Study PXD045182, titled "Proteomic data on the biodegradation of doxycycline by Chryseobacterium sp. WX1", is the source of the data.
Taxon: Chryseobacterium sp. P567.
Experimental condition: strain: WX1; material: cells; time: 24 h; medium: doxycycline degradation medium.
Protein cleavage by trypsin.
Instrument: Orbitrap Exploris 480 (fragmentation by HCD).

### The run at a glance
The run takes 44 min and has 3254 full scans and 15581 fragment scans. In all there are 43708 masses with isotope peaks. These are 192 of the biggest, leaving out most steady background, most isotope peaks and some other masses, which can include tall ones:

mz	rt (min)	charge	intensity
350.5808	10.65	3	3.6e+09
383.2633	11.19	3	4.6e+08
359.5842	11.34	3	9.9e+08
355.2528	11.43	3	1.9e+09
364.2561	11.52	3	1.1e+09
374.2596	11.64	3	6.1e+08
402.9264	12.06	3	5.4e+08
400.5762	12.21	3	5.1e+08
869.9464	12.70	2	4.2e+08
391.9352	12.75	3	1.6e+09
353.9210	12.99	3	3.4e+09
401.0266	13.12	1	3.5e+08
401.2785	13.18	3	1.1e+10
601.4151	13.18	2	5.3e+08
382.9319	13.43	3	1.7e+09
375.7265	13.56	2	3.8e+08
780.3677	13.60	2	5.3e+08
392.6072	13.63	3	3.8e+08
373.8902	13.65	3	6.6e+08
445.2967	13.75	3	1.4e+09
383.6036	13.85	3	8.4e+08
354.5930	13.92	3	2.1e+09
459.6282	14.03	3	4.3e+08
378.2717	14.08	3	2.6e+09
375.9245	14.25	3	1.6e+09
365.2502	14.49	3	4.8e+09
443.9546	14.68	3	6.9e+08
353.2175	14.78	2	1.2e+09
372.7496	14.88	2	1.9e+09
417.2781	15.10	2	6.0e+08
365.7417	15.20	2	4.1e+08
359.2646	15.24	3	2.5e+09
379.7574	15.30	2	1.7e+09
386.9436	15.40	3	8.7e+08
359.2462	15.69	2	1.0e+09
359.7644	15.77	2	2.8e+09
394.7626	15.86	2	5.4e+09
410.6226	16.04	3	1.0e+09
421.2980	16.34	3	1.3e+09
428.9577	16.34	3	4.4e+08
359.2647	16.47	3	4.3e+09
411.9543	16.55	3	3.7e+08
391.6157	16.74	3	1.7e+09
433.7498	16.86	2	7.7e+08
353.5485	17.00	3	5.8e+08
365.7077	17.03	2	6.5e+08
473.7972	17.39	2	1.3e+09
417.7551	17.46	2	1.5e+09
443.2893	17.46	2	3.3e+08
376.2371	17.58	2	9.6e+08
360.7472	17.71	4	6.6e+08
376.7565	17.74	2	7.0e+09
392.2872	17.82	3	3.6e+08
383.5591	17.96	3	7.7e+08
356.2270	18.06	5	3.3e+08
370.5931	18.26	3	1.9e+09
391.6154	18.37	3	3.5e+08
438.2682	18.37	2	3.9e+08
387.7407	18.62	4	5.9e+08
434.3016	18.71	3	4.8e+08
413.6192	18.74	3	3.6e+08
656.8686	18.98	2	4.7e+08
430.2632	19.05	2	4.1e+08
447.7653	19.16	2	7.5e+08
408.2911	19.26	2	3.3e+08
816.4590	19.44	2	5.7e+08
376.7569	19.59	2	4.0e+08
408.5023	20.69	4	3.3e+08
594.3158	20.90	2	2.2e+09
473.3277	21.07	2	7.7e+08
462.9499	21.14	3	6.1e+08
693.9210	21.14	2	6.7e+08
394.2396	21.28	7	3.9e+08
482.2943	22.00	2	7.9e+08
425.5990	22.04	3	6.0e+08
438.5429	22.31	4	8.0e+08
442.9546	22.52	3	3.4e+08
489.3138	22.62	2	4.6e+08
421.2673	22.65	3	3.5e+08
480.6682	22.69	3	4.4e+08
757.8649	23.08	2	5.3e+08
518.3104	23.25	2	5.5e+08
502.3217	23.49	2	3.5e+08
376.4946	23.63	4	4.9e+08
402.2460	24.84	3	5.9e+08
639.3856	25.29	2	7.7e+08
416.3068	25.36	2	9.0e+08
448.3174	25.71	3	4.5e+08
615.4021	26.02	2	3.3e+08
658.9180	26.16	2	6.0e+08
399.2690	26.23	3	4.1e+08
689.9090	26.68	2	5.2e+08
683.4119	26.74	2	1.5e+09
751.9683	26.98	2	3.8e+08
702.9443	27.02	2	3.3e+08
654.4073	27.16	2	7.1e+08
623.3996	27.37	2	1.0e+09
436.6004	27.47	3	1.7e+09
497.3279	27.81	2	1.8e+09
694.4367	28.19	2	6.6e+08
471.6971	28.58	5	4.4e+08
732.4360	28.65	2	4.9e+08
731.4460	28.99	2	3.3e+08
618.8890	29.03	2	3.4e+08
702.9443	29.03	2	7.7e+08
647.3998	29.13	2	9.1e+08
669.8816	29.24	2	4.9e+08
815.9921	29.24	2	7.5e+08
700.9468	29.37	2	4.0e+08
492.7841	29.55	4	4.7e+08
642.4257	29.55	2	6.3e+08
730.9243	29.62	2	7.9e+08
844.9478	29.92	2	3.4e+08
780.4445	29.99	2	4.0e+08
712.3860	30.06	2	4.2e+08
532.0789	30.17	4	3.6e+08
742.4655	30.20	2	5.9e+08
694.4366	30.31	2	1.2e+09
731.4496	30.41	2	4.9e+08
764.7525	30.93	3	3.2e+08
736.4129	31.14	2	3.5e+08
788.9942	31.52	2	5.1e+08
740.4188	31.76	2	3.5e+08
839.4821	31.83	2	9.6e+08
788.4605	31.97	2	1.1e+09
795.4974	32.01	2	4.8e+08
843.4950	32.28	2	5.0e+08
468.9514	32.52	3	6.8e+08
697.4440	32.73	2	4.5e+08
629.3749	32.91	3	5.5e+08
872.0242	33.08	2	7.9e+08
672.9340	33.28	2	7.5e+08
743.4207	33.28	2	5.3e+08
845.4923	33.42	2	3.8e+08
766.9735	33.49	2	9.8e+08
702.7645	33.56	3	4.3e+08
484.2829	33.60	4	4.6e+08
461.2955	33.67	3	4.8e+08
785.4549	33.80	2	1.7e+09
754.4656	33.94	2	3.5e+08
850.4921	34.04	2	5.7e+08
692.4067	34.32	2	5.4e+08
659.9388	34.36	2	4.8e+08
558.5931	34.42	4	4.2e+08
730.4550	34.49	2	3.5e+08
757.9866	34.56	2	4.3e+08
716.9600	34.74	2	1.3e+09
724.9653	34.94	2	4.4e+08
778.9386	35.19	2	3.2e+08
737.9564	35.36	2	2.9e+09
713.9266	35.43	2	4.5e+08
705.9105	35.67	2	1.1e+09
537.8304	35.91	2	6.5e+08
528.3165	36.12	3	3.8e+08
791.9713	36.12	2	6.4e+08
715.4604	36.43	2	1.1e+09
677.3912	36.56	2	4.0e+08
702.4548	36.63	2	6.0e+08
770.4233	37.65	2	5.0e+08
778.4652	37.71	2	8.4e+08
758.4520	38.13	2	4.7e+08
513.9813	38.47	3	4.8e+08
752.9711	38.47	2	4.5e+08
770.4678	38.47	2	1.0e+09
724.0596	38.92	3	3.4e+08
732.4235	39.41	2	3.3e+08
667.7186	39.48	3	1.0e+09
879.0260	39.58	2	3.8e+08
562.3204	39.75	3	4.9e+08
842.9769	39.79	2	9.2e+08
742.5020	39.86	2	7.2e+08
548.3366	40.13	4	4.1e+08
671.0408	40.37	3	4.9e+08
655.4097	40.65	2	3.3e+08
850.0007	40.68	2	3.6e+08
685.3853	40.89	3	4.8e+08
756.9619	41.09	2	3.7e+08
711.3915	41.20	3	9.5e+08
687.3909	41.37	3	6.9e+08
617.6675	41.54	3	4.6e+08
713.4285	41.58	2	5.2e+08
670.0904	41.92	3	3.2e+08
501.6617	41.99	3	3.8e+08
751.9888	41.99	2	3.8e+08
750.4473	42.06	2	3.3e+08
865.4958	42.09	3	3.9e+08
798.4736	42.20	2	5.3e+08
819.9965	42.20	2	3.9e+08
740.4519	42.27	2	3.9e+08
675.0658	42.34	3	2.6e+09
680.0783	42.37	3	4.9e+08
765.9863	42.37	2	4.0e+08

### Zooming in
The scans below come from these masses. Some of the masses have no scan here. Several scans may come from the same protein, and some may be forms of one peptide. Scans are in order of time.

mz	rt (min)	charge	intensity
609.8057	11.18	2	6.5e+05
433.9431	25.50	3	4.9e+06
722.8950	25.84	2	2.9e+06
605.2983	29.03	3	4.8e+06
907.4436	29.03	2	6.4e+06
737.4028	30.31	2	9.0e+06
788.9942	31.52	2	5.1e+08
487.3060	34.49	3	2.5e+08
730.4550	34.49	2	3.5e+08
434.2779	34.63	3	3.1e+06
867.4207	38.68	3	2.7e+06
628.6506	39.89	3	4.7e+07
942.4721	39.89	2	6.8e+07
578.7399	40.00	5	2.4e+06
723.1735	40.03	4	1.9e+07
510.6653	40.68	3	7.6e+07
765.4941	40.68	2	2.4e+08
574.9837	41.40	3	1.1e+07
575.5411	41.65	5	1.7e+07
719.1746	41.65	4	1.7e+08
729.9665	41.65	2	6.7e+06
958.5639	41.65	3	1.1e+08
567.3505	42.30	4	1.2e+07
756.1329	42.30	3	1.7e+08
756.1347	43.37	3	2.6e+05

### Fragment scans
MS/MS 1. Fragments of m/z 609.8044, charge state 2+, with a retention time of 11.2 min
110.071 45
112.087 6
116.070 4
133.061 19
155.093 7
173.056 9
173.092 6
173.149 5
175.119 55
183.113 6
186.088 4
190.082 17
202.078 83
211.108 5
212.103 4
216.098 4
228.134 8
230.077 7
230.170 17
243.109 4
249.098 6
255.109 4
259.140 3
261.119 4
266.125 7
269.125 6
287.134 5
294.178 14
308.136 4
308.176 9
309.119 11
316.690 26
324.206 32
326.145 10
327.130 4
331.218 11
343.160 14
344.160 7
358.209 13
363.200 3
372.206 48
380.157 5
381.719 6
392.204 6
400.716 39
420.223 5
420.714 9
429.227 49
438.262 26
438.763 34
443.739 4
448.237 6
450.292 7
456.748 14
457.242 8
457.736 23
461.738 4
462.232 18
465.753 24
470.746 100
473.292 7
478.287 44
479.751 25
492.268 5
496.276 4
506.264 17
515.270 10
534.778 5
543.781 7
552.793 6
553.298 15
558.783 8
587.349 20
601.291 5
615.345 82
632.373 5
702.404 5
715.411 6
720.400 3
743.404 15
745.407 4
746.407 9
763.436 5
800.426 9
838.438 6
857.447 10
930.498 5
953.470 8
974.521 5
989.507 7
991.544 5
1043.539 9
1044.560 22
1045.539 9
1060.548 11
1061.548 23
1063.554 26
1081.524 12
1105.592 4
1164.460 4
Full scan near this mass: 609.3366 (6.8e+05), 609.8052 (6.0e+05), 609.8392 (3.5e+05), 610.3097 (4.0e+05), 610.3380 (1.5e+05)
Assignments:
133.061 y1
190.082 y2
261.119 y3
331.218 b1
478.287 b2
615.345 b3
743.404 b4
800.426 b5
400.716 b5^2
857.447 b6
429.227 b6^2
479.751 b7^2
515.270 b8^2
543.781 b9^2
173.056 y2-NH3
243.109 y3-H2O
344.160 y4-H2O
392.204 b5-NH3^2
420.223 b6-H2O^2
420.714 b6-NH3^2
470.746 b7-H2O^2
506.264 b8-H2O^2
534.778 b9-H2O^2
450.292 a2
587.349 a3
715.411 a4
601.291 prec-NH3^2
173.092 int. TA
186.088 int. QG
216.098 int. GGT
266.125 int. HQ
287.134 int. GGTA
110.071 H immonium
230.170 whole tag
Candidate peptides: {"[TMT6plex]-TFHQGGTAGN": 0.99}
From: DNA-directed RNA polymerase subunit beta' (rpoC, A0A411DI51, Chryseobacterium indologenes)

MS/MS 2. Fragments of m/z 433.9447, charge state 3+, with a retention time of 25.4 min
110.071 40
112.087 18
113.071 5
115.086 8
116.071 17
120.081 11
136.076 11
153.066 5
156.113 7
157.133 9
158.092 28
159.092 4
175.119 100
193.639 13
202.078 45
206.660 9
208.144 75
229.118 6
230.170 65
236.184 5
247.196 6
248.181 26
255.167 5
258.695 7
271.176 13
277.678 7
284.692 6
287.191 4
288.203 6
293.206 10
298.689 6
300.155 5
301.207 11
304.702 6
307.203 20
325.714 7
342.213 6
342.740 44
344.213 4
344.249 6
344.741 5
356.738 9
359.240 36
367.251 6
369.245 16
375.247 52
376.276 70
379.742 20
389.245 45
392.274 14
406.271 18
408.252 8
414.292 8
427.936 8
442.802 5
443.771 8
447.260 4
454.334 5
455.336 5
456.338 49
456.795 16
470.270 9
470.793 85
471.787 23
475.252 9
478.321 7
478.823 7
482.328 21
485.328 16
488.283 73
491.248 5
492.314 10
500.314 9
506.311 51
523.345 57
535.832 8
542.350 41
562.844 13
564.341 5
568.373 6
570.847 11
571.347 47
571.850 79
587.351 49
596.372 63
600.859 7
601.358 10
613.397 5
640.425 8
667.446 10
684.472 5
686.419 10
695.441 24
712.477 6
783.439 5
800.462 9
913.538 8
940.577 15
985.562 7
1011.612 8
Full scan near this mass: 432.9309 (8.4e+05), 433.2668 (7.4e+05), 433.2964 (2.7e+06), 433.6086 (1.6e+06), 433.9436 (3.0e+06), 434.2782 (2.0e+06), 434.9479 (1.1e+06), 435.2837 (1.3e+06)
Assignments:
175.119 y1
288.203 y2
359.240 y3
488.283 y4
587.351 y5
686.419 y6
800.462 y7
913.538 y8
193.639 b1^2
613.397 b3
307.203 b3^2
356.738 b4^2
406.271 b5^2
940.577 b6
470.793 b6^2
1011.612 b7
506.311 b7^2
158.092 y1-NH3
271.176 y2-NH3
342.213 y3-NH3
470.270 y4-H2O
783.439 y7-NH3
482.328 b2-NH3
596.372 b3-NH3
298.689 b3-NH3^2
695.441 b4-NH3
427.936 prec-NH3^3
300.155 int. VEA
112.087 R-NH3 immonium
230.170 whole tag
Candidate peptides: {"[TMT6plex]-RLNVVEALR via the M+1 peak": 0.99}
From: DNA-directed RNA polymerase subunit beta' (rpoC, A0A411DI51, Chryseobacterium indologenes)

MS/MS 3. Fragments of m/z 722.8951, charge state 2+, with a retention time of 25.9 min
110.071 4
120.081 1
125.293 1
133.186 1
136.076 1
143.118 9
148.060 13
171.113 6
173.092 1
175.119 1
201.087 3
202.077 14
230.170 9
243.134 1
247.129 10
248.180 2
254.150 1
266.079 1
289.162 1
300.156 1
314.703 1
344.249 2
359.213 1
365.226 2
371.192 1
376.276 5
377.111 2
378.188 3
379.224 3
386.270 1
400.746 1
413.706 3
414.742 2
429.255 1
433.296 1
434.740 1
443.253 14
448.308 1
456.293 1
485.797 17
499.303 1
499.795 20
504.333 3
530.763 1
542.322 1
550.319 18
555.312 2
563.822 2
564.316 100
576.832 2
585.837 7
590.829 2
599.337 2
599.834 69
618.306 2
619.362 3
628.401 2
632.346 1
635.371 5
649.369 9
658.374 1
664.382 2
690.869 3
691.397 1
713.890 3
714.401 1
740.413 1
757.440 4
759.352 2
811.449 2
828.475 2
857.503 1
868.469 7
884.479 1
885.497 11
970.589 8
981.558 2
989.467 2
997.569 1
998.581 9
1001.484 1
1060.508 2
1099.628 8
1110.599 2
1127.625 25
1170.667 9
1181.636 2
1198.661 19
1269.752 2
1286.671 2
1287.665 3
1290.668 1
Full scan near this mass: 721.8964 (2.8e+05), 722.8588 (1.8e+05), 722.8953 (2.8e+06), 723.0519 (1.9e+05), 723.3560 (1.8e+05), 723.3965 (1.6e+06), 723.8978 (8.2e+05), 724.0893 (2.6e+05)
Assignments:
148.060 y1
247.129 y2
386.270 b1
628.401 b3
757.440 b4
828.475 b5
414.742 b5^2
885.497 b6
443.253 b6^2
998.581 b7
499.795 b7^2
1127.625 b8
564.316 b8^2
1198.661 b9
599.834 b9^2
649.369 b10^2
300.156 y3-H2O
740.413 b4-NH3
811.449 b5-NH3
868.469 b6-NH3
434.740 b6-NH3^2
981.558 b7-NH3
1110.599 b8-NH3
555.312 b8-H2O^2
1181.636 b9-NH3
590.829 b9-H2O^2
857.503 a6
970.589 a7
1099.628 a8
1170.667 a9
713.890 prec-H2O^2
143.118 int. GL-CO
171.113 int. GL
173.092 int. EA-CO
201.087 int. EA
243.134 int. IE
371.192 int. EAGL
230.170 whole tag
Candidate peptides: {"[TMT6plex]-RIEEAGLEAVE": 0.99}
From: DNA-directed RNA polymerase subunit beta' (rpoC, A0A411DI51, Chryseobacterium indologenes)

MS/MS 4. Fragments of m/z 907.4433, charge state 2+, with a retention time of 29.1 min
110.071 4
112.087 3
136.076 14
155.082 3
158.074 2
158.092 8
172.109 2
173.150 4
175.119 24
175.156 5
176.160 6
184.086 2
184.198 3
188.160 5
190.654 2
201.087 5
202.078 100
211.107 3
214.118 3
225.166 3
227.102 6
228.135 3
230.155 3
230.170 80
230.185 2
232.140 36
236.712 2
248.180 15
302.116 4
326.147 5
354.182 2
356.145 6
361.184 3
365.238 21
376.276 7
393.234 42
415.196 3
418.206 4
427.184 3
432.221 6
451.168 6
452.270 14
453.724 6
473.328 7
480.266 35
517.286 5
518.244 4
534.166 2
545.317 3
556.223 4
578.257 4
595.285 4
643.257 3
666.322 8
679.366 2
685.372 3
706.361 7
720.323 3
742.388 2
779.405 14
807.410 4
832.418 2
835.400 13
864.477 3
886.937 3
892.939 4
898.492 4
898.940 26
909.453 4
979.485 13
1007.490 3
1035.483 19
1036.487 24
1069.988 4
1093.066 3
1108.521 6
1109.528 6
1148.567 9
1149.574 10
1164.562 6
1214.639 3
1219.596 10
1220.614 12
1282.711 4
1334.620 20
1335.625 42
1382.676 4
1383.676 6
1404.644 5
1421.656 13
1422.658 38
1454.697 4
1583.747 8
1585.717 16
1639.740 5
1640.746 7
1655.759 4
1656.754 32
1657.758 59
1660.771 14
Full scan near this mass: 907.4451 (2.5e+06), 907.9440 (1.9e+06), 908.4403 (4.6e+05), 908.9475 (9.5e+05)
Assignments:
175.119 y1
232.140 y2
361.184 y3
432.221 y4
595.285 y5
666.322 y6
779.405 y7
979.485 y9
1108.521 y10
1334.620 y12
1421.656 y13
393.234 b1
480.266 b2
706.361 b4
835.400 b5
1035.483 b7
1148.567 b8
1219.596 b9
1382.676 b10
158.092 y1-NH3
415.196 y4-NH3
578.257 y5-NH3
365.238 a1
452.270 a2
807.410 a5
1007.490 a7
356.145 int. PEE
427.184 int. PEEA
556.223 int. PEEAE
112.087 R-NH3 immonium
136.076 Y immonium
230.170 whole tag
1036.487 b7 M+1
1109.528 y10 M+1
1149.574 b8 M+1
Candidate peptides: {"[TMT6plex]-YSPEEAEIAYAEGR": 0.99}
From: DNA-directed RNA polymerase subunit beta' (rpoC, A0A411DI51, Chryseobacterium indologenes)

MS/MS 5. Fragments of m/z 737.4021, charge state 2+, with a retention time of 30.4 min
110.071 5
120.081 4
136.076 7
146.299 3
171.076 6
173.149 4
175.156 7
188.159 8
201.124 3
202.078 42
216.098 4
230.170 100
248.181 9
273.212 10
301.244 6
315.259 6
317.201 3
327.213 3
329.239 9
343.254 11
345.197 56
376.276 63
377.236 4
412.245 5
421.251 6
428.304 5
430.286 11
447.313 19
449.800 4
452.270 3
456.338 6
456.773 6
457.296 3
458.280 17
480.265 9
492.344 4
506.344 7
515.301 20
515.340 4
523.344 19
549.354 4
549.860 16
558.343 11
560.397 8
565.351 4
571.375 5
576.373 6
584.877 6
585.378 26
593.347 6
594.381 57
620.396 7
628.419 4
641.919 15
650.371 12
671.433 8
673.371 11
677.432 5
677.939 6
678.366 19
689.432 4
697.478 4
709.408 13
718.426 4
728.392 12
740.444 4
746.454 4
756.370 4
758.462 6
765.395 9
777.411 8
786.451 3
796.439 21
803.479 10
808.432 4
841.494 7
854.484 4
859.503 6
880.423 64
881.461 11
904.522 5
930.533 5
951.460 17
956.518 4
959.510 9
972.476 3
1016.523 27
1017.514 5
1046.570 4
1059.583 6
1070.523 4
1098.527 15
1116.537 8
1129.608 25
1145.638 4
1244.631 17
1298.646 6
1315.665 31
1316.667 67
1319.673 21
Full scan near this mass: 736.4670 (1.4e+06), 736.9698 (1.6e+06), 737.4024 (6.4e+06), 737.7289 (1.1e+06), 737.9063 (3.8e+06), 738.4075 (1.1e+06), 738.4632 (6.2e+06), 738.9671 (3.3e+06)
Assignments:
376.276 y1
523.344 y2
594.381 y3
709.408 y4
796.439 y5
959.510 y6
1016.523 y7
1129.608 y8
345.197 b1
458.280 b2
515.301 b3
678.366 b4
765.395 b5
880.423 b6
951.460 b7
1098.527 b8
576.373 y3-H2O
317.201 a1
430.286 a2
650.371 a4
728.392 prec-H2O^2
120.081 F immonium
136.076 Y immonium
230.170 whole tag
Candidate peptides: {"[TMT6plex]-DLGYSN[Deamidated]AFK[TMT6plex]": 0.99}
From: DNA-directed RNA polymerase subunit beta' (rpoC, A0A411DI51, Chryseobacterium indologenes)

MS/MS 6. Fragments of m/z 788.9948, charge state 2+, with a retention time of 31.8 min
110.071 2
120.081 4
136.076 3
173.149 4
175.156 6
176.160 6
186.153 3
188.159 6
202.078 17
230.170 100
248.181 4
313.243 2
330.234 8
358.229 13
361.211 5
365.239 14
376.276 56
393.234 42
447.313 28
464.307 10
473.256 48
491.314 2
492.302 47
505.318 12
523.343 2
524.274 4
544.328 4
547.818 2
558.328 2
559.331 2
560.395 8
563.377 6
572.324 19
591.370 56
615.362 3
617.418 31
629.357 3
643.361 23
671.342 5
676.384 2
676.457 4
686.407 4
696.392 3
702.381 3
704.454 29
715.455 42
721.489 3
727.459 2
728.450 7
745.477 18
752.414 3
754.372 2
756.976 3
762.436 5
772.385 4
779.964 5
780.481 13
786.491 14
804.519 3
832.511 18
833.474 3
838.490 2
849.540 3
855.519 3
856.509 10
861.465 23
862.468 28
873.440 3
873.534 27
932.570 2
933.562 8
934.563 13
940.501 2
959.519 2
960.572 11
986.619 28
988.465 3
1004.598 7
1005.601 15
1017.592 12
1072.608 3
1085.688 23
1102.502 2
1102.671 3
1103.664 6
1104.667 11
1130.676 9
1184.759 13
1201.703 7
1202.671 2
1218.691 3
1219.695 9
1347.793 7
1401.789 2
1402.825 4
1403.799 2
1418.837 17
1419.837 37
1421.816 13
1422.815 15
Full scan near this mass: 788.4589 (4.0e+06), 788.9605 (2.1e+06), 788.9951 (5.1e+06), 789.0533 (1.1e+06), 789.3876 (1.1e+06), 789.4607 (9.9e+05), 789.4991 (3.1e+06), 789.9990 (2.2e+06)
Assignments:
376.276 y1
447.313 y2
560.395 y3
617.418 y4
745.477 y5
873.534 y6
986.619 y7
1085.688 y8
1184.759 y9
393.234 b1
492.302 b2
591.370 b3
704.454 b4
832.511 b5
960.572 b6
1017.592 b7
1130.676 b8
728.450 y5-NH3
856.509 y6-NH3
365.239 a1
464.307 a2
563.377 a3
676.457 a4
804.519 a5
780.481 prec-NH3^2
136.076 Y immonium
230.170 whole tag
Candidate peptides: {"[TMT6plex]-YVVIQQGIAK[TMT6plex]": 0.99}
From: DNA-directed RNA polymerase subunit beta' (rpoC, A0A411DI51, Chryseobacterium indologenes)

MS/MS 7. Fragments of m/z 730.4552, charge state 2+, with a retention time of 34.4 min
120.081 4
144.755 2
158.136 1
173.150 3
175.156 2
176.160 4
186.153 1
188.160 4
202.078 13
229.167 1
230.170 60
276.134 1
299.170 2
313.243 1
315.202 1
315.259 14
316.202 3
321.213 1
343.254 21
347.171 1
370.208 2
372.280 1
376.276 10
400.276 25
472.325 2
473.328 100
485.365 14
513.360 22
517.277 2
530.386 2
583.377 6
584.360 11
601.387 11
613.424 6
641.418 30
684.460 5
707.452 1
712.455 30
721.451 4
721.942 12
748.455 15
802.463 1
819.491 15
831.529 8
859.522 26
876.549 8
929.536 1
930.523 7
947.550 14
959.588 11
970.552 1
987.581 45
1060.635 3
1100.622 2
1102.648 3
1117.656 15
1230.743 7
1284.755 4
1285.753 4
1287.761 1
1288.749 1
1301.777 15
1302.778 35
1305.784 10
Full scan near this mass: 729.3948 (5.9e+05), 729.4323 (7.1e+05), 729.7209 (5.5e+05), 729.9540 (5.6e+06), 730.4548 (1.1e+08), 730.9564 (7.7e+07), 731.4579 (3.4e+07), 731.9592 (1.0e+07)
Assignments:
376.276 y1
473.328 y2
601.387 y3
748.455 y4
819.491 y5
947.550 y6
1060.635 y7
1117.656 y8
343.254 b1
400.276 b2
513.360 b3
641.418 b4
712.455 b5
859.522 b6
987.581 b7
583.377 y3-H2O
584.360 y3-NH3
802.463 y5-NH3
930.523 y6-NH3
1100.622 y8-NH3
970.552 b7-NH3
315.259 a1
372.280 a2
485.365 a3
613.424 a4
684.460 a5
831.529 a6
959.588 a7
721.451 prec-H2O^2
721.942 prec-NH3^2
276.134 int. FQ
299.170 int. GIQ
347.171 int. QAF
370.208 int. GIQA
120.081 F immonium
230.170 whole tag
Candidate peptides: {"[TMT6plex]-LGIQAFQPK[TMT6plex]": 0.99}
From: DNA-directed RNA polymerase subunit beta' (rpoC, A0A411DI51, Chryseobacterium indologenes)

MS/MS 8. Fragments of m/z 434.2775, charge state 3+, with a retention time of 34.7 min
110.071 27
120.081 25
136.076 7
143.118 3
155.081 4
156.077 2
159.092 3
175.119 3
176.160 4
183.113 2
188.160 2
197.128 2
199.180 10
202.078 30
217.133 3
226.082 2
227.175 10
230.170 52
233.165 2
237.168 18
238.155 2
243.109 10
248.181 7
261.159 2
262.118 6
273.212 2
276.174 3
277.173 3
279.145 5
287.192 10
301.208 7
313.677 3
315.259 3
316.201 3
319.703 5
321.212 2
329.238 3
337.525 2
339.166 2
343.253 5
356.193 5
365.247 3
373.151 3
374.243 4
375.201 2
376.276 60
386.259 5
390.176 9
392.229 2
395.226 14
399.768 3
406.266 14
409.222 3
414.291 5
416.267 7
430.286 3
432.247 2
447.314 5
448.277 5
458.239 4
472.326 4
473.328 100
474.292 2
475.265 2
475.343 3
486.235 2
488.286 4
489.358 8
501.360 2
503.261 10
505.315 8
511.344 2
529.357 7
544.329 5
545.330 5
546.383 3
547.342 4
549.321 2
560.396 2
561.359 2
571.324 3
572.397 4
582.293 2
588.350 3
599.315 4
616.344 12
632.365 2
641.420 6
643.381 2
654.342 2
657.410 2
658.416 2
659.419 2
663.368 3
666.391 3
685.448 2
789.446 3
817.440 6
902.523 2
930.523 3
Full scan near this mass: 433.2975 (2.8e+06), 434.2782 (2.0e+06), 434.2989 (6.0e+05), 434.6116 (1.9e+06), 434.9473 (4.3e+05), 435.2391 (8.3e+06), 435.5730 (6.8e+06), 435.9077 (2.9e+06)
Assignments:
376.276 y1
473.328 y2
237.168 y2^2
572.397 y3
227.175 b2
374.243 b3
488.286 b4
616.344 b5
599.315 b5-NH3
199.180 a2
588.350 a5
356.193 int. NQI
375.201 int. LFN
390.176 int. FNQ
503.261 int. LFNQ
120.081 F immonium
230.170 whole tag
Candidate peptides: {"ILFNQIVPK[TMT6plex]": 0.99}
From: DNA-directed RNA polymerase subunit beta' (rpoC, A0A411DI51, Chryseobacterium indologenes)

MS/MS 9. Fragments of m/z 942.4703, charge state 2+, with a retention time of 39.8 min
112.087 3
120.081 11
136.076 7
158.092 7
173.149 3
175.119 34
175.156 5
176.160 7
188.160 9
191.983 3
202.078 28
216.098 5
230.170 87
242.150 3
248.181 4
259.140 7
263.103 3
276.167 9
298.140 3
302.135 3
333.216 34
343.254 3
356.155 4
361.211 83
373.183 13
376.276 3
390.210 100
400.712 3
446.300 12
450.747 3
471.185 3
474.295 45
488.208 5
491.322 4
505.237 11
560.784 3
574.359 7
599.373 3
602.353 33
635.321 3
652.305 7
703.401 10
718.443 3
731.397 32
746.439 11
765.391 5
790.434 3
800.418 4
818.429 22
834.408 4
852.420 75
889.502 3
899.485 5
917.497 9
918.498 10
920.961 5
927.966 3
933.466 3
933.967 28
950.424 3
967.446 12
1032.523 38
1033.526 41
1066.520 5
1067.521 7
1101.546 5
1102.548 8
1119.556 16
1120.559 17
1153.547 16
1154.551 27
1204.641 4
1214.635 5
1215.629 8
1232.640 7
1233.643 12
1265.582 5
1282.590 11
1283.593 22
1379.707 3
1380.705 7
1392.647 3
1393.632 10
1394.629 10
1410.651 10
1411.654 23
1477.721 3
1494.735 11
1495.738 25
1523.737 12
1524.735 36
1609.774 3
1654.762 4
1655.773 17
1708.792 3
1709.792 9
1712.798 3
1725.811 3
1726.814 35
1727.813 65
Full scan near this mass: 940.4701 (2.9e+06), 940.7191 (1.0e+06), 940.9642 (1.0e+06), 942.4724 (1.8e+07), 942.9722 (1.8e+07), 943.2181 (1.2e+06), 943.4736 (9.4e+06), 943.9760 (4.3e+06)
Assignments:
175.119 y1
276.167 y2
390.210 y3
505.237 y4
652.305 y5
765.391 y6
852.420 y7
967.446 y8
1066.520 y9
1153.547 y10
1282.590 y11
1410.651 y12
1523.737 y13
361.211 b1
474.295 b2
602.353 b3
731.397 b4
818.429 b5
917.497 b6
1032.523 b7
1119.556 b8
1232.640 b9
1379.707 b10
1494.735 b11
158.092 y1-NH3
259.140 y2-NH3
373.183 y3-NH3
488.208 y4-NH3
834.408 y7-H2O
950.424 y8-NH3
1392.647 y12-H2O
1393.632 y12-NH3
800.418 b5-H2O
899.485 b6-H2O
1101.546 b8-H2O
1214.635 b9-H2O
1477.721 b11-NH3
333.216 a1
446.300 a2
574.359 a3
703.401 a4
790.434 a5
889.502 a6
1204.641 a9
933.466 prec-H2O^2
933.967 prec-NH3^2
216.098 int. NT
242.150 int. LQ
263.103 int. FD
302.135 int. SVD
112.087 R-NH3 immonium
120.081 F immonium
230.170 whole tag
1033.526 b7 M+1
1120.559 b8 M+1
1215.629 b9-H2O M+1
1394.629 y12-NH3 M+1
Candidate peptides: {"[TMT6plex]-MLQESVDSLFDNTR": 0.99}
From: DNA-directed RNA polymerase subunit beta' (rpoC, A0A411DI51, Chryseobacterium indologenes)

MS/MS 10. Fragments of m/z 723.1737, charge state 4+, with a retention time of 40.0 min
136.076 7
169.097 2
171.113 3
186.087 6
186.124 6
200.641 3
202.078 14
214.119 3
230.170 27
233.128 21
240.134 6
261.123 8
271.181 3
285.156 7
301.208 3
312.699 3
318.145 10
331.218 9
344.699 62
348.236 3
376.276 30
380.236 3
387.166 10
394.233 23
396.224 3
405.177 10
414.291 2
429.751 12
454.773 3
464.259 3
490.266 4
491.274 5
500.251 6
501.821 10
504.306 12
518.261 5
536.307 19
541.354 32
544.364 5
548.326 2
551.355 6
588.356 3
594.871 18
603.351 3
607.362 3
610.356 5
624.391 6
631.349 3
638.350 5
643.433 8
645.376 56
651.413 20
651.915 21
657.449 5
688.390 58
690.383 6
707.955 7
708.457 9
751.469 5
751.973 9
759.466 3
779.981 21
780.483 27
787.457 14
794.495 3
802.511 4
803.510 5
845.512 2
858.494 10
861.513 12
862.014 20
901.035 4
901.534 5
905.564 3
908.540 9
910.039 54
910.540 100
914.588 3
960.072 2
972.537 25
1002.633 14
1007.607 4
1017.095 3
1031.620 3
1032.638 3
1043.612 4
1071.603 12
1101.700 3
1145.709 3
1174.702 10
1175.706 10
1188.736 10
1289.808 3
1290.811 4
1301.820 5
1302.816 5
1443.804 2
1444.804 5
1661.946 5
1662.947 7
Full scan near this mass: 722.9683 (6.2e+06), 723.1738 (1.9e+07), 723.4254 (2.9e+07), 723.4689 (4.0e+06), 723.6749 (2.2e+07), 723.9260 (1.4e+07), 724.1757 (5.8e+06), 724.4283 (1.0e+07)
Assignments:
376.276 y1
548.326 y3
645.376 y4
1002.633 y5
501.821 y5^2
1101.700 y6
551.355 y6^2
1188.736 y7
594.871 y7^2
1301.820 y8
651.413 y8^2
707.955 y9^2
751.469 y10^2
779.981 y11^2
861.513 y12^2
910.039 y13^2
331.218 b1
541.354 b3
688.390 b4
787.457 b5
858.494 b6
972.537 b7
1071.603 b8
901.035 y13-H2O^2
901.534 y13-NH3^2
624.391 b4-CH4SO
794.495 b6-CH4SO
908.540 b7-CH4SO
1007.607 b8-CH4SO
759.466 a5
1043.612 a8
171.113 int. VA
186.087 int. AN
186.124 int. NV-CO
214.119 int. NV
233.128 int. PY-CO
261.123 int. PY
285.156 int. VAN
318.145 int. PYG
405.177 int. PYGS
518.261 int. PYGSI
544.364 int. SVK[TMT6plex]
631.349 int. PYGSIL
657.449 int. LSVK[TMT6plex]
136.076 Y immonium
230.170 whole tag
651.915 y8^2 M+1
708.457 y9^2 M+1
780.483 y11^2 M+1
862.014 y12^2 M+1
910.540 y13^2 M+1
1302.816 y8 M+1
Candidate peptides: {"[TMT6plex]-TPLM[Oxidation]VANVPYGSILSVK[TMT6plex]PGDK[TMT6plex]": 0.99}
From: DNA-directed RNA polymerase subunit beta' (rpoC, A0A411DI51, Chryseobacterium indologenes)

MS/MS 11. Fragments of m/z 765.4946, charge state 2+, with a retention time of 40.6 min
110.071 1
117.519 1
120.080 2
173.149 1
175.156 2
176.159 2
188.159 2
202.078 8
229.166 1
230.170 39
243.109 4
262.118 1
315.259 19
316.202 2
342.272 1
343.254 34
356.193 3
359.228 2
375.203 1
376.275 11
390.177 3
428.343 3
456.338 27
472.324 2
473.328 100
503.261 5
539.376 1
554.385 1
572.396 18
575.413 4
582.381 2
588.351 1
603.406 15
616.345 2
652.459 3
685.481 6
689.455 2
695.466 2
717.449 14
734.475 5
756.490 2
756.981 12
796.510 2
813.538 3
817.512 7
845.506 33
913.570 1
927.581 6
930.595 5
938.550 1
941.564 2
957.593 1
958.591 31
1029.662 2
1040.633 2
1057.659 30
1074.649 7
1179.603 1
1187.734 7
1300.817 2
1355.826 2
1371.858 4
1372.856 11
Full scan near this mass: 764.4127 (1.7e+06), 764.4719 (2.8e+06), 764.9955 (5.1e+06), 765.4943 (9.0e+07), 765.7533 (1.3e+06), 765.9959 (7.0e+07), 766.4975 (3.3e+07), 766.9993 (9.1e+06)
Compared with scan 8, the neutral mass is about 229.16 Da heavier. Shared peaks include that scan's y1, y2 and y3. Moved by the same mass: scan 8's b2 to 456.338, b3 to 603.406, b4 to 717.449, b5 to 845.506.
Assignments:
376.275 y1
473.328 y2
572.396 y3
685.481 y4
813.538 y5
927.581 y6
1074.649 y7
1187.734 y8
343.254 b1
456.338 b2
603.406 b3
717.449 b4
845.506 b5
958.591 b6
1057.659 b7
554.385 y3-H2O
796.510 y5-NH3
941.564 b6-NH3
1040.633 b7-NH3
315.259 a1
428.343 a2
575.413 a3
689.455 a4
817.512 a5
930.595 a6
1029.662 a7
756.490 prec-H2O^2
756.981 prec-NH3^2
243.109 int. NQ
262.118 int. FN
356.193 int. NQI
375.203 int. LFN
390.177 int. FNQ
503.261 int. LFNQ
120.080 F immonium
230.170 whole tag
Candidate peptides: {"[TMT6plex]-ILFNQIVPK[TMT6plex]": 0.99}
From: DNA-directed RNA polymerase subunit beta' (rpoC, A0A411DI51, Chryseobacterium indologenes)

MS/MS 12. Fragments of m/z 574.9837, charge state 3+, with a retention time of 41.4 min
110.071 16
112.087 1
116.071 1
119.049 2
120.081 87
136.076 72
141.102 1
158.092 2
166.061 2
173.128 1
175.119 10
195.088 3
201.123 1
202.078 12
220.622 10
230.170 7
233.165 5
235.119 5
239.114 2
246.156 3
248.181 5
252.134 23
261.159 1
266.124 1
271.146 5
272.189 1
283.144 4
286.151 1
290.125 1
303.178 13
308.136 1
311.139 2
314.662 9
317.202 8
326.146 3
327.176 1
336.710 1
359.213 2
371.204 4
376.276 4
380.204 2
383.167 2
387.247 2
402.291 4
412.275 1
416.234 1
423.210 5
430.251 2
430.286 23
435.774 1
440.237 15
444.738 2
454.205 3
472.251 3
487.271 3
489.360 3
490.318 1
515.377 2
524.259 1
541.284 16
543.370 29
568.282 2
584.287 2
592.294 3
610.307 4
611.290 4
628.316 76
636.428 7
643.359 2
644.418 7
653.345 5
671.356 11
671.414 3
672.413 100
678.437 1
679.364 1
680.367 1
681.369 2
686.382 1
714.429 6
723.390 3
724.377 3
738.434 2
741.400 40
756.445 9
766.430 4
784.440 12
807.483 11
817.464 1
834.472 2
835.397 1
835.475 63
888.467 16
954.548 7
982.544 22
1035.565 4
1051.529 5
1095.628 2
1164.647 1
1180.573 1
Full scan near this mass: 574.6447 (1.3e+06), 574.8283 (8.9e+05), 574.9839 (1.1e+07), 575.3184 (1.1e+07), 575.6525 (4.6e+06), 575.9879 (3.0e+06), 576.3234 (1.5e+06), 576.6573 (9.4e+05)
Assignments:
175.119 y1
246.156 y2
303.178 y3
440.237 y4
220.622 y4^2
541.284 y5
271.146 y5^2
628.316 y6
314.662 y6^2
741.400 y7
371.204 y7^2
888.467 y8
444.738 y8^2
1051.529 y9
1180.573 y10
317.202 b1
430.286 b2
543.370 b3
672.413 b4
835.475 b5
982.544 b6
1095.628 b7
158.092 y1-NH3
286.151 y3-NH3
423.210 y4-NH3
524.259 y5-NH3
610.307 y6-H2O
611.290 y6-NH3
723.390 y7-H2O
724.377 y7-NH3
412.275 b2-H2O
817.464 b5-H2O
1164.647 b8-H2O
402.291 a2
515.377 a3
644.418 a4
807.483 a5
954.548 a6
173.128 int. IS-CO
195.088 int. HG
201.123 int. IS
233.165 int. FI-CO
239.114 int. TH
261.159 int. FI
266.124 int. HGA
283.144 int. YF-CO
308.136 int. STH-H2O
311.139 int. YF
326.146 int. STH
383.167 int. STHG
110.071 H immonium
112.087 R-NH3 immonium
120.081 F immonium
136.076 Y immonium
230.170 whole tag
Candidate peptides: {"[TMT6plex]-SILEYFISTHGAR": 0.99}
From: DNA-directed RNA polymerase subunit beta' (rpoC, A0A411DI51, Chryseobacterium indologenes)

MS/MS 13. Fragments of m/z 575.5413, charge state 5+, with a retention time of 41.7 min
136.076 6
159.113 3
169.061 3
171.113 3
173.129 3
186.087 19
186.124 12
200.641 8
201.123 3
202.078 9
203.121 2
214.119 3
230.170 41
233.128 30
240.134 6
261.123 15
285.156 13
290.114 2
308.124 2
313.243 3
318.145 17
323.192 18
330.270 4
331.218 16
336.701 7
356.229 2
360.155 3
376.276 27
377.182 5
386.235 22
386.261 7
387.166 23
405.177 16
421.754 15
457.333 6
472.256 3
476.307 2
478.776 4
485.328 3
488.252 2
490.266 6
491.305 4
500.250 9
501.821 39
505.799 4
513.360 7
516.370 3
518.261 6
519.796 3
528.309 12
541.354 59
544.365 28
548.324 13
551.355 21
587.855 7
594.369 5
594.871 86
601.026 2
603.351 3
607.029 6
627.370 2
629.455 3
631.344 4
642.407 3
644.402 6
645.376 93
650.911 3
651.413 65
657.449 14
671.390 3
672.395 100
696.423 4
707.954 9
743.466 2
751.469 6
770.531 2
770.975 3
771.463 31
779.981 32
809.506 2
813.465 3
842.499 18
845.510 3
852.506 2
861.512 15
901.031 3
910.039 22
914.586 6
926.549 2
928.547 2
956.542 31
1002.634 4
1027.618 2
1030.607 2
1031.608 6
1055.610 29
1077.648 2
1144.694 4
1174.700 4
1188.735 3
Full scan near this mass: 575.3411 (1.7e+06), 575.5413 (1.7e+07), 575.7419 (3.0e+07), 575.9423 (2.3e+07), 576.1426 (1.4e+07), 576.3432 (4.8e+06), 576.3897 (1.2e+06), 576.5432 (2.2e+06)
Relative to scan 10, the neutral mass is about 16.00 Da lighter. The peaks in common include scan 10's y7, y7^2, y8^2, y9^2, y10^2, y11^2, y12^2 and y13^2. Shifted by that mass: scan 10's b4 to 672.395, b5 to 771.463, b6 to 842.499, b7 to 956.542, b8 to 1055.610.
Assignments:
376.276 y1
491.305 y2
548.324 y3
645.376 y4
323.192 y4^2
1002.634 y5
501.821 y5^2
551.355 y6^2
1188.735 y7
594.871 y7^2
651.413 y8^2
707.954 y9^2
751.469 y10^2
779.981 y11^2
861.512 y12^2
910.039 y13^2
607.029 y13^3
331.218 b1
541.354 b3
672.395 b4
771.463 b5
842.499 b6
956.542 b7
1055.610 b8
627.370 y4-H2O
642.407 y8-H2O^2
770.975 y11-H2O^2
852.506 y12-H2O^2
901.031 y13-H2O^2
513.360 a3
644.402 a4
743.466 a5
928.547 a7
1027.618 a8
171.113 int. VA
173.129 int. SI-CO
186.087 int. AN
186.124 int. NV-CO
201.123 int. SI
214.119 int. NV
233.128 int. PY-CO
261.123 int. PY
285.156 int. VAN
290.114 int. YGS-H2O
308.124 int. YGS
318.145 int. PYG
405.177 int. PYGS
457.333 int. VK[TMT6plex]
518.261 int. PYGSI
544.365 int. SVK[TMT6plex]
631.344 int. PYGSIL
657.449 int. LSVK[TMT6plex]
136.076 Y immonium
230.170 whole tag
Candidate peptides: {"[TMT6plex]-TPLMVANVPYGSILSVK[TMT6plex]PGDK[TMT6plex]": 0.99}
From: DNA-directed RNA polymerase subunit beta' (rpoC, A0A411DI51, Chryseobacterium indologenes)

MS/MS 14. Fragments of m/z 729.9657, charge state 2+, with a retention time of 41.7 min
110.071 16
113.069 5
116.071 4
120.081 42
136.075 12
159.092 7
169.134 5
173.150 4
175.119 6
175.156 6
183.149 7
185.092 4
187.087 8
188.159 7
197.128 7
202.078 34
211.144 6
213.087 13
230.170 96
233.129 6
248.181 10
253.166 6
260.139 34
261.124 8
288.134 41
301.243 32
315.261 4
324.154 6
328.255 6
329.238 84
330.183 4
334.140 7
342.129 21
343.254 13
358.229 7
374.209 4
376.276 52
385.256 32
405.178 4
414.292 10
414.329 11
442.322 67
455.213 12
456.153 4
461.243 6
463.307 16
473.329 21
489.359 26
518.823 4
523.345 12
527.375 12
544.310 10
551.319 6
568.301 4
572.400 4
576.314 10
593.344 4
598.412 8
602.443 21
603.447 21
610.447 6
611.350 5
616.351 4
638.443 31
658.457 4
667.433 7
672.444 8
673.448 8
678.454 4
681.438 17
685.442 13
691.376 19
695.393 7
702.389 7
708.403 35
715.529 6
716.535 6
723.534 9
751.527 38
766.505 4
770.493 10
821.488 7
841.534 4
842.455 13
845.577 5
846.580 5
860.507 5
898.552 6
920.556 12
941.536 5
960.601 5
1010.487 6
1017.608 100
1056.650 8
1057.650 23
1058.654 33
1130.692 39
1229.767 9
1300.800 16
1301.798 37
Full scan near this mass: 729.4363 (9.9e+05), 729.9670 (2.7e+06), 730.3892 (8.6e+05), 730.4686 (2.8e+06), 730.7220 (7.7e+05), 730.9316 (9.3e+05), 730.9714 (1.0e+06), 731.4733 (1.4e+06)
Assignments:
116.071 y1
385.256 y3
611.350 y5
708.403 y6
821.488 y7
920.556 y8
1017.608 y9
1130.692 y10
329.238 b1
442.322 b2
638.443 b4
751.527 b5
593.344 y5-H2O
691.376 y6-NH3
301.243 a1
414.329 a2
610.447 a4
723.534 a5
324.154 int. PPE
230.170 whole tag
Candidate peptides: {"[TMT6plex]-VLPVIPPELRP": 0.99}
From: DNA-directed RNA polymerase subunit beta' (rpoC, A0A411DI51, Chryseobacterium indologenes)

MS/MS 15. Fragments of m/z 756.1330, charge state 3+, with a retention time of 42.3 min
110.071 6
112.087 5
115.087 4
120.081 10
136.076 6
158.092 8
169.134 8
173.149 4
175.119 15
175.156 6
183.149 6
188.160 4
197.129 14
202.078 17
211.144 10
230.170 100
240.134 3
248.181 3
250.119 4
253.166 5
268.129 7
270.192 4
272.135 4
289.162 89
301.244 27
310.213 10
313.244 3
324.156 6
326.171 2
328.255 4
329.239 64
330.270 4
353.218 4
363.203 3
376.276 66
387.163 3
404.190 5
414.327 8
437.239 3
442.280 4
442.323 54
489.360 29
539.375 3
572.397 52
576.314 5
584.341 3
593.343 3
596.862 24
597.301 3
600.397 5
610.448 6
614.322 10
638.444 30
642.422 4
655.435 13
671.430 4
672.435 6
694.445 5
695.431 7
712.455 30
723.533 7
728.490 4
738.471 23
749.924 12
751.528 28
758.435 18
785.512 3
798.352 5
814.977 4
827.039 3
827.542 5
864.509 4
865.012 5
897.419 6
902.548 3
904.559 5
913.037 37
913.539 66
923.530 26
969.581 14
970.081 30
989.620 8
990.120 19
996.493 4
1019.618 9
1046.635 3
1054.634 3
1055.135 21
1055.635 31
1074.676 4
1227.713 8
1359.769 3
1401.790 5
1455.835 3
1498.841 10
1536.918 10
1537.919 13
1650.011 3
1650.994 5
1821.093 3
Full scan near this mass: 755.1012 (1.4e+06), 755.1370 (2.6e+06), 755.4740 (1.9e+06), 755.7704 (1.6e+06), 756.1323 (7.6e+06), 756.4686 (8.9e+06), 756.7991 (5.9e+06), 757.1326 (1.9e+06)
Compared with scan 14, the neutral mass is about 807.46 Da heavier. Recurring here: that scan's b1, b2, b4 and b5. Moved by the same mass: that scan's y1 to 923.530 (y9 here).
Assignments:
175.119 y1
289.162 y3
404.190 y4
614.322 y6
923.530 y9
596.862 y11^2
758.435 y14^2
814.977 y15^2
864.509 y16^2
913.037 y17^2
969.581 y18^2
329.239 b1
442.323 b2
539.375 b3
638.444 b4
751.528 b5
1074.676 b8
672.435 b10^2
827.039 b13^2
989.620 b16^2
1046.635 b18^2
158.092 y1-NH3
272.135 y3-NH3
387.163 y4-NH3
597.301 y6-NH3
1401.790 y13-NH3
1498.841 y14-NH3
749.924 y14-NH3^2
301.244 a1
414.327 a2
610.448 a4
723.533 a5
169.134 int. PV-CO
183.149 int. LP-CO
197.129 int. PV
211.144 int. LP
270.192 int. LR
310.213 int. LPV
324.156 int. PPE
326.171 int. PLD
437.239 int. IPPE
593.343 int. PPELR
112.087 R-NH3 immonium
230.170 whole tag
827.542 b13^2 M+1
865.012 y16^2 M+1
913.539 y17^2 M+1
970.081 y18^2 M+1
990.120 b16^2 M+1
Candidate peptides: {"[TMT6plex]-VLPVIPPELRPLVPLDGGR": 0.99}
From: DNA-directed RNA polymerase subunit beta' (rpoC, A0A411DI51, Chryseobacterium indologenes)

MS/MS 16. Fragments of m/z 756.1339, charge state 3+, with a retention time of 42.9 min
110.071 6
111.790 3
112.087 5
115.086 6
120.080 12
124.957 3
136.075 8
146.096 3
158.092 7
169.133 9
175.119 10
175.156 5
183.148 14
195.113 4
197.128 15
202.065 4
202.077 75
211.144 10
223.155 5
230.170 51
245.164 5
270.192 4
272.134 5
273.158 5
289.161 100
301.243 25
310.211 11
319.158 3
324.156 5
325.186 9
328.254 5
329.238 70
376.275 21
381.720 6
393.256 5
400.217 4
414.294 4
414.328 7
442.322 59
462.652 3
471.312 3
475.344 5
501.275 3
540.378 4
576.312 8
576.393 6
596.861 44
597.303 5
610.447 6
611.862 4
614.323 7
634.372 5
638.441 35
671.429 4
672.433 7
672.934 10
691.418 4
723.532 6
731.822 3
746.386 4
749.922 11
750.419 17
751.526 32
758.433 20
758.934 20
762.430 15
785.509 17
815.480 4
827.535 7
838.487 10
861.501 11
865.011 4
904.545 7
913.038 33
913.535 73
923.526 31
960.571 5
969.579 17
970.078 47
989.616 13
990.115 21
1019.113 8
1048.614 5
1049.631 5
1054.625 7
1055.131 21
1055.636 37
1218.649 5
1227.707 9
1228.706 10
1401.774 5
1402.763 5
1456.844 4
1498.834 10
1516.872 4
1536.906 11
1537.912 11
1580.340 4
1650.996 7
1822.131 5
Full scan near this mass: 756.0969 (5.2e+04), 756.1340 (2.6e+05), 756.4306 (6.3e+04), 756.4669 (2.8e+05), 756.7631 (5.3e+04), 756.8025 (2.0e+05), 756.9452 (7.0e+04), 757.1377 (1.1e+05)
Same precursor as scan 15. The peaks in common include that scan's y1, y3, y6, y9, y11^2, y14^2, y17^2 and y18^2.
Assignments:
175.119 y1
289.161 y3
614.323 y6
923.526 y9
596.861 y11^2
758.433 y14^2
913.038 y17^2
969.579 y18^2
329.238 b1
442.322 b2
638.441 b4
751.526 b5
672.433 b10^2
989.616 b16^2
158.092 y1-NH3
272.134 y3-NH3
597.303 y6-NH3
1401.774 y13-NH3
1498.834 y14-NH3
749.922 y14-NH3^2
960.571 y18-H2O^2
301.243 a1
414.328 a2
610.447 a4
723.532 a5
169.133 int. PV-CO
183.148 int. LP-CO
195.113 int. PP
197.128 int. PV
211.144 int. LP
270.192 int. LR
310.211 int. LPV
324.156 int. PPE
112.087 R-NH3 immonium
230.170 whole tag
672.934 b10^2 M+1
750.419 y14-NH3^2 M+1
758.934 y14^2 M+1
990.115 b16^2 M+1
Candidate peptides: {"[TMT6plex]-VLPVIPPELRPLVPLDGGR": 0.99}
From: DNA-directed RNA polymerase subunit beta' (rpoC, A0A411DI51, Chryseobacterium indologenes)

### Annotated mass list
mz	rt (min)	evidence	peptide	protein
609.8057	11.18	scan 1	[TMT6plex]-TFHQGGTAGN	rpoC
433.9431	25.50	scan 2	[TMT6plex]-RLNVVEALR via the M+1 peak	rpoC
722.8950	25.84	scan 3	[TMT6plex]-RIEEAGLEAVE	rpoC
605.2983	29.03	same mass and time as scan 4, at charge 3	[TMT6plex]-YSPEEAEIAYAEGR	rpoC
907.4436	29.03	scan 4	[TMT6plex]-YSPEEAEIAYAEGR	rpoC
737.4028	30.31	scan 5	[TMT6plex]-DLGYSN[Deamidated]AFK[TMT6plex]	rpoC
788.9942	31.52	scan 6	[TMT6plex]-YVVIQQGIAK[TMT6plex]	rpoC
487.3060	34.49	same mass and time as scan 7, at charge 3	[TMT6plex]-LGIQAFQPK[TMT6plex]	rpoC
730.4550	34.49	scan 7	[TMT6plex]-LGIQAFQPK[TMT6plex]	rpoC
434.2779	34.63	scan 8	ILFNQIVPK[TMT6plex]	rpoC
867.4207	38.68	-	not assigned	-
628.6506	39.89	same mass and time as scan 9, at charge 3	[TMT6plex]-MLQESVDSLFDNTR	rpoC
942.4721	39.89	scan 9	[TMT6plex]-MLQESVDSLFDNTR	rpoC
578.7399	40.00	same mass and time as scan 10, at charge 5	[TMT6plex]-TPLM[Oxidation]VANVPYGSILSVK[TMT6plex]PGDK[TMT6plex]	rpoC
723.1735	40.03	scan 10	[TMT6plex]-TPLM[Oxidation]VANVPYGSILSVK[TMT6plex]PGDK[TMT6plex]	rpoC
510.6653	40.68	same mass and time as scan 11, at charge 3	[TMT6plex]-ILFNQIVPK[TMT6plex]	rpoC
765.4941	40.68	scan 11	[TMT6plex]-ILFNQIVPK[TMT6plex]	rpoC
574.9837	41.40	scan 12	[TMT6plex]-SILEYFISTHGAR	rpoC
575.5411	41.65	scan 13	[TMT6plex]-TPLMVANVPYGSILSVK[TMT6plex]PGDK[TMT6plex]	rpoC
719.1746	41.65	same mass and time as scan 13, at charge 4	[TMT6plex]-TPLMVANVPYGSILSVK[TMT6plex]PGDK[TMT6plex]	rpoC
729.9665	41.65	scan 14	[TMT6plex]-VLPVIPPELRP	rpoC
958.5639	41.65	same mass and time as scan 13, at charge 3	[TMT6plex]-TPLMVANVPYGSILSVK[TMT6plex]PGDK[TMT6plex]	rpoC
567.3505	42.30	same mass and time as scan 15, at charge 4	[TMT6plex]-VLPVIPPELRPLVPLDGGR	rpoC
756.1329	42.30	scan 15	[TMT6plex]-VLPVIPPELRPLVPLDGGR	rpoC
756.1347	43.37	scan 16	[TMT6plex]-VLPVIPPELRPLVPLDGGR	rpoC

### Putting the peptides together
- Scans 1, 2, 3, 4, 5, 6, 7, 8, 9, 10, 11, 12, 13, 14, 15 and 16: 13 peptides of DNA-directed RNA polymerase subunit beta' (rpoC, A0A411DI51, Chryseobacterium indologenes). These scans cover residues 137-146, 230-238, 255-273, 312-325, 446-454, 547-560, 591-599, 638-646, 775-787, 878-888, 941-950 and 1003-1023 of its 1421 residues.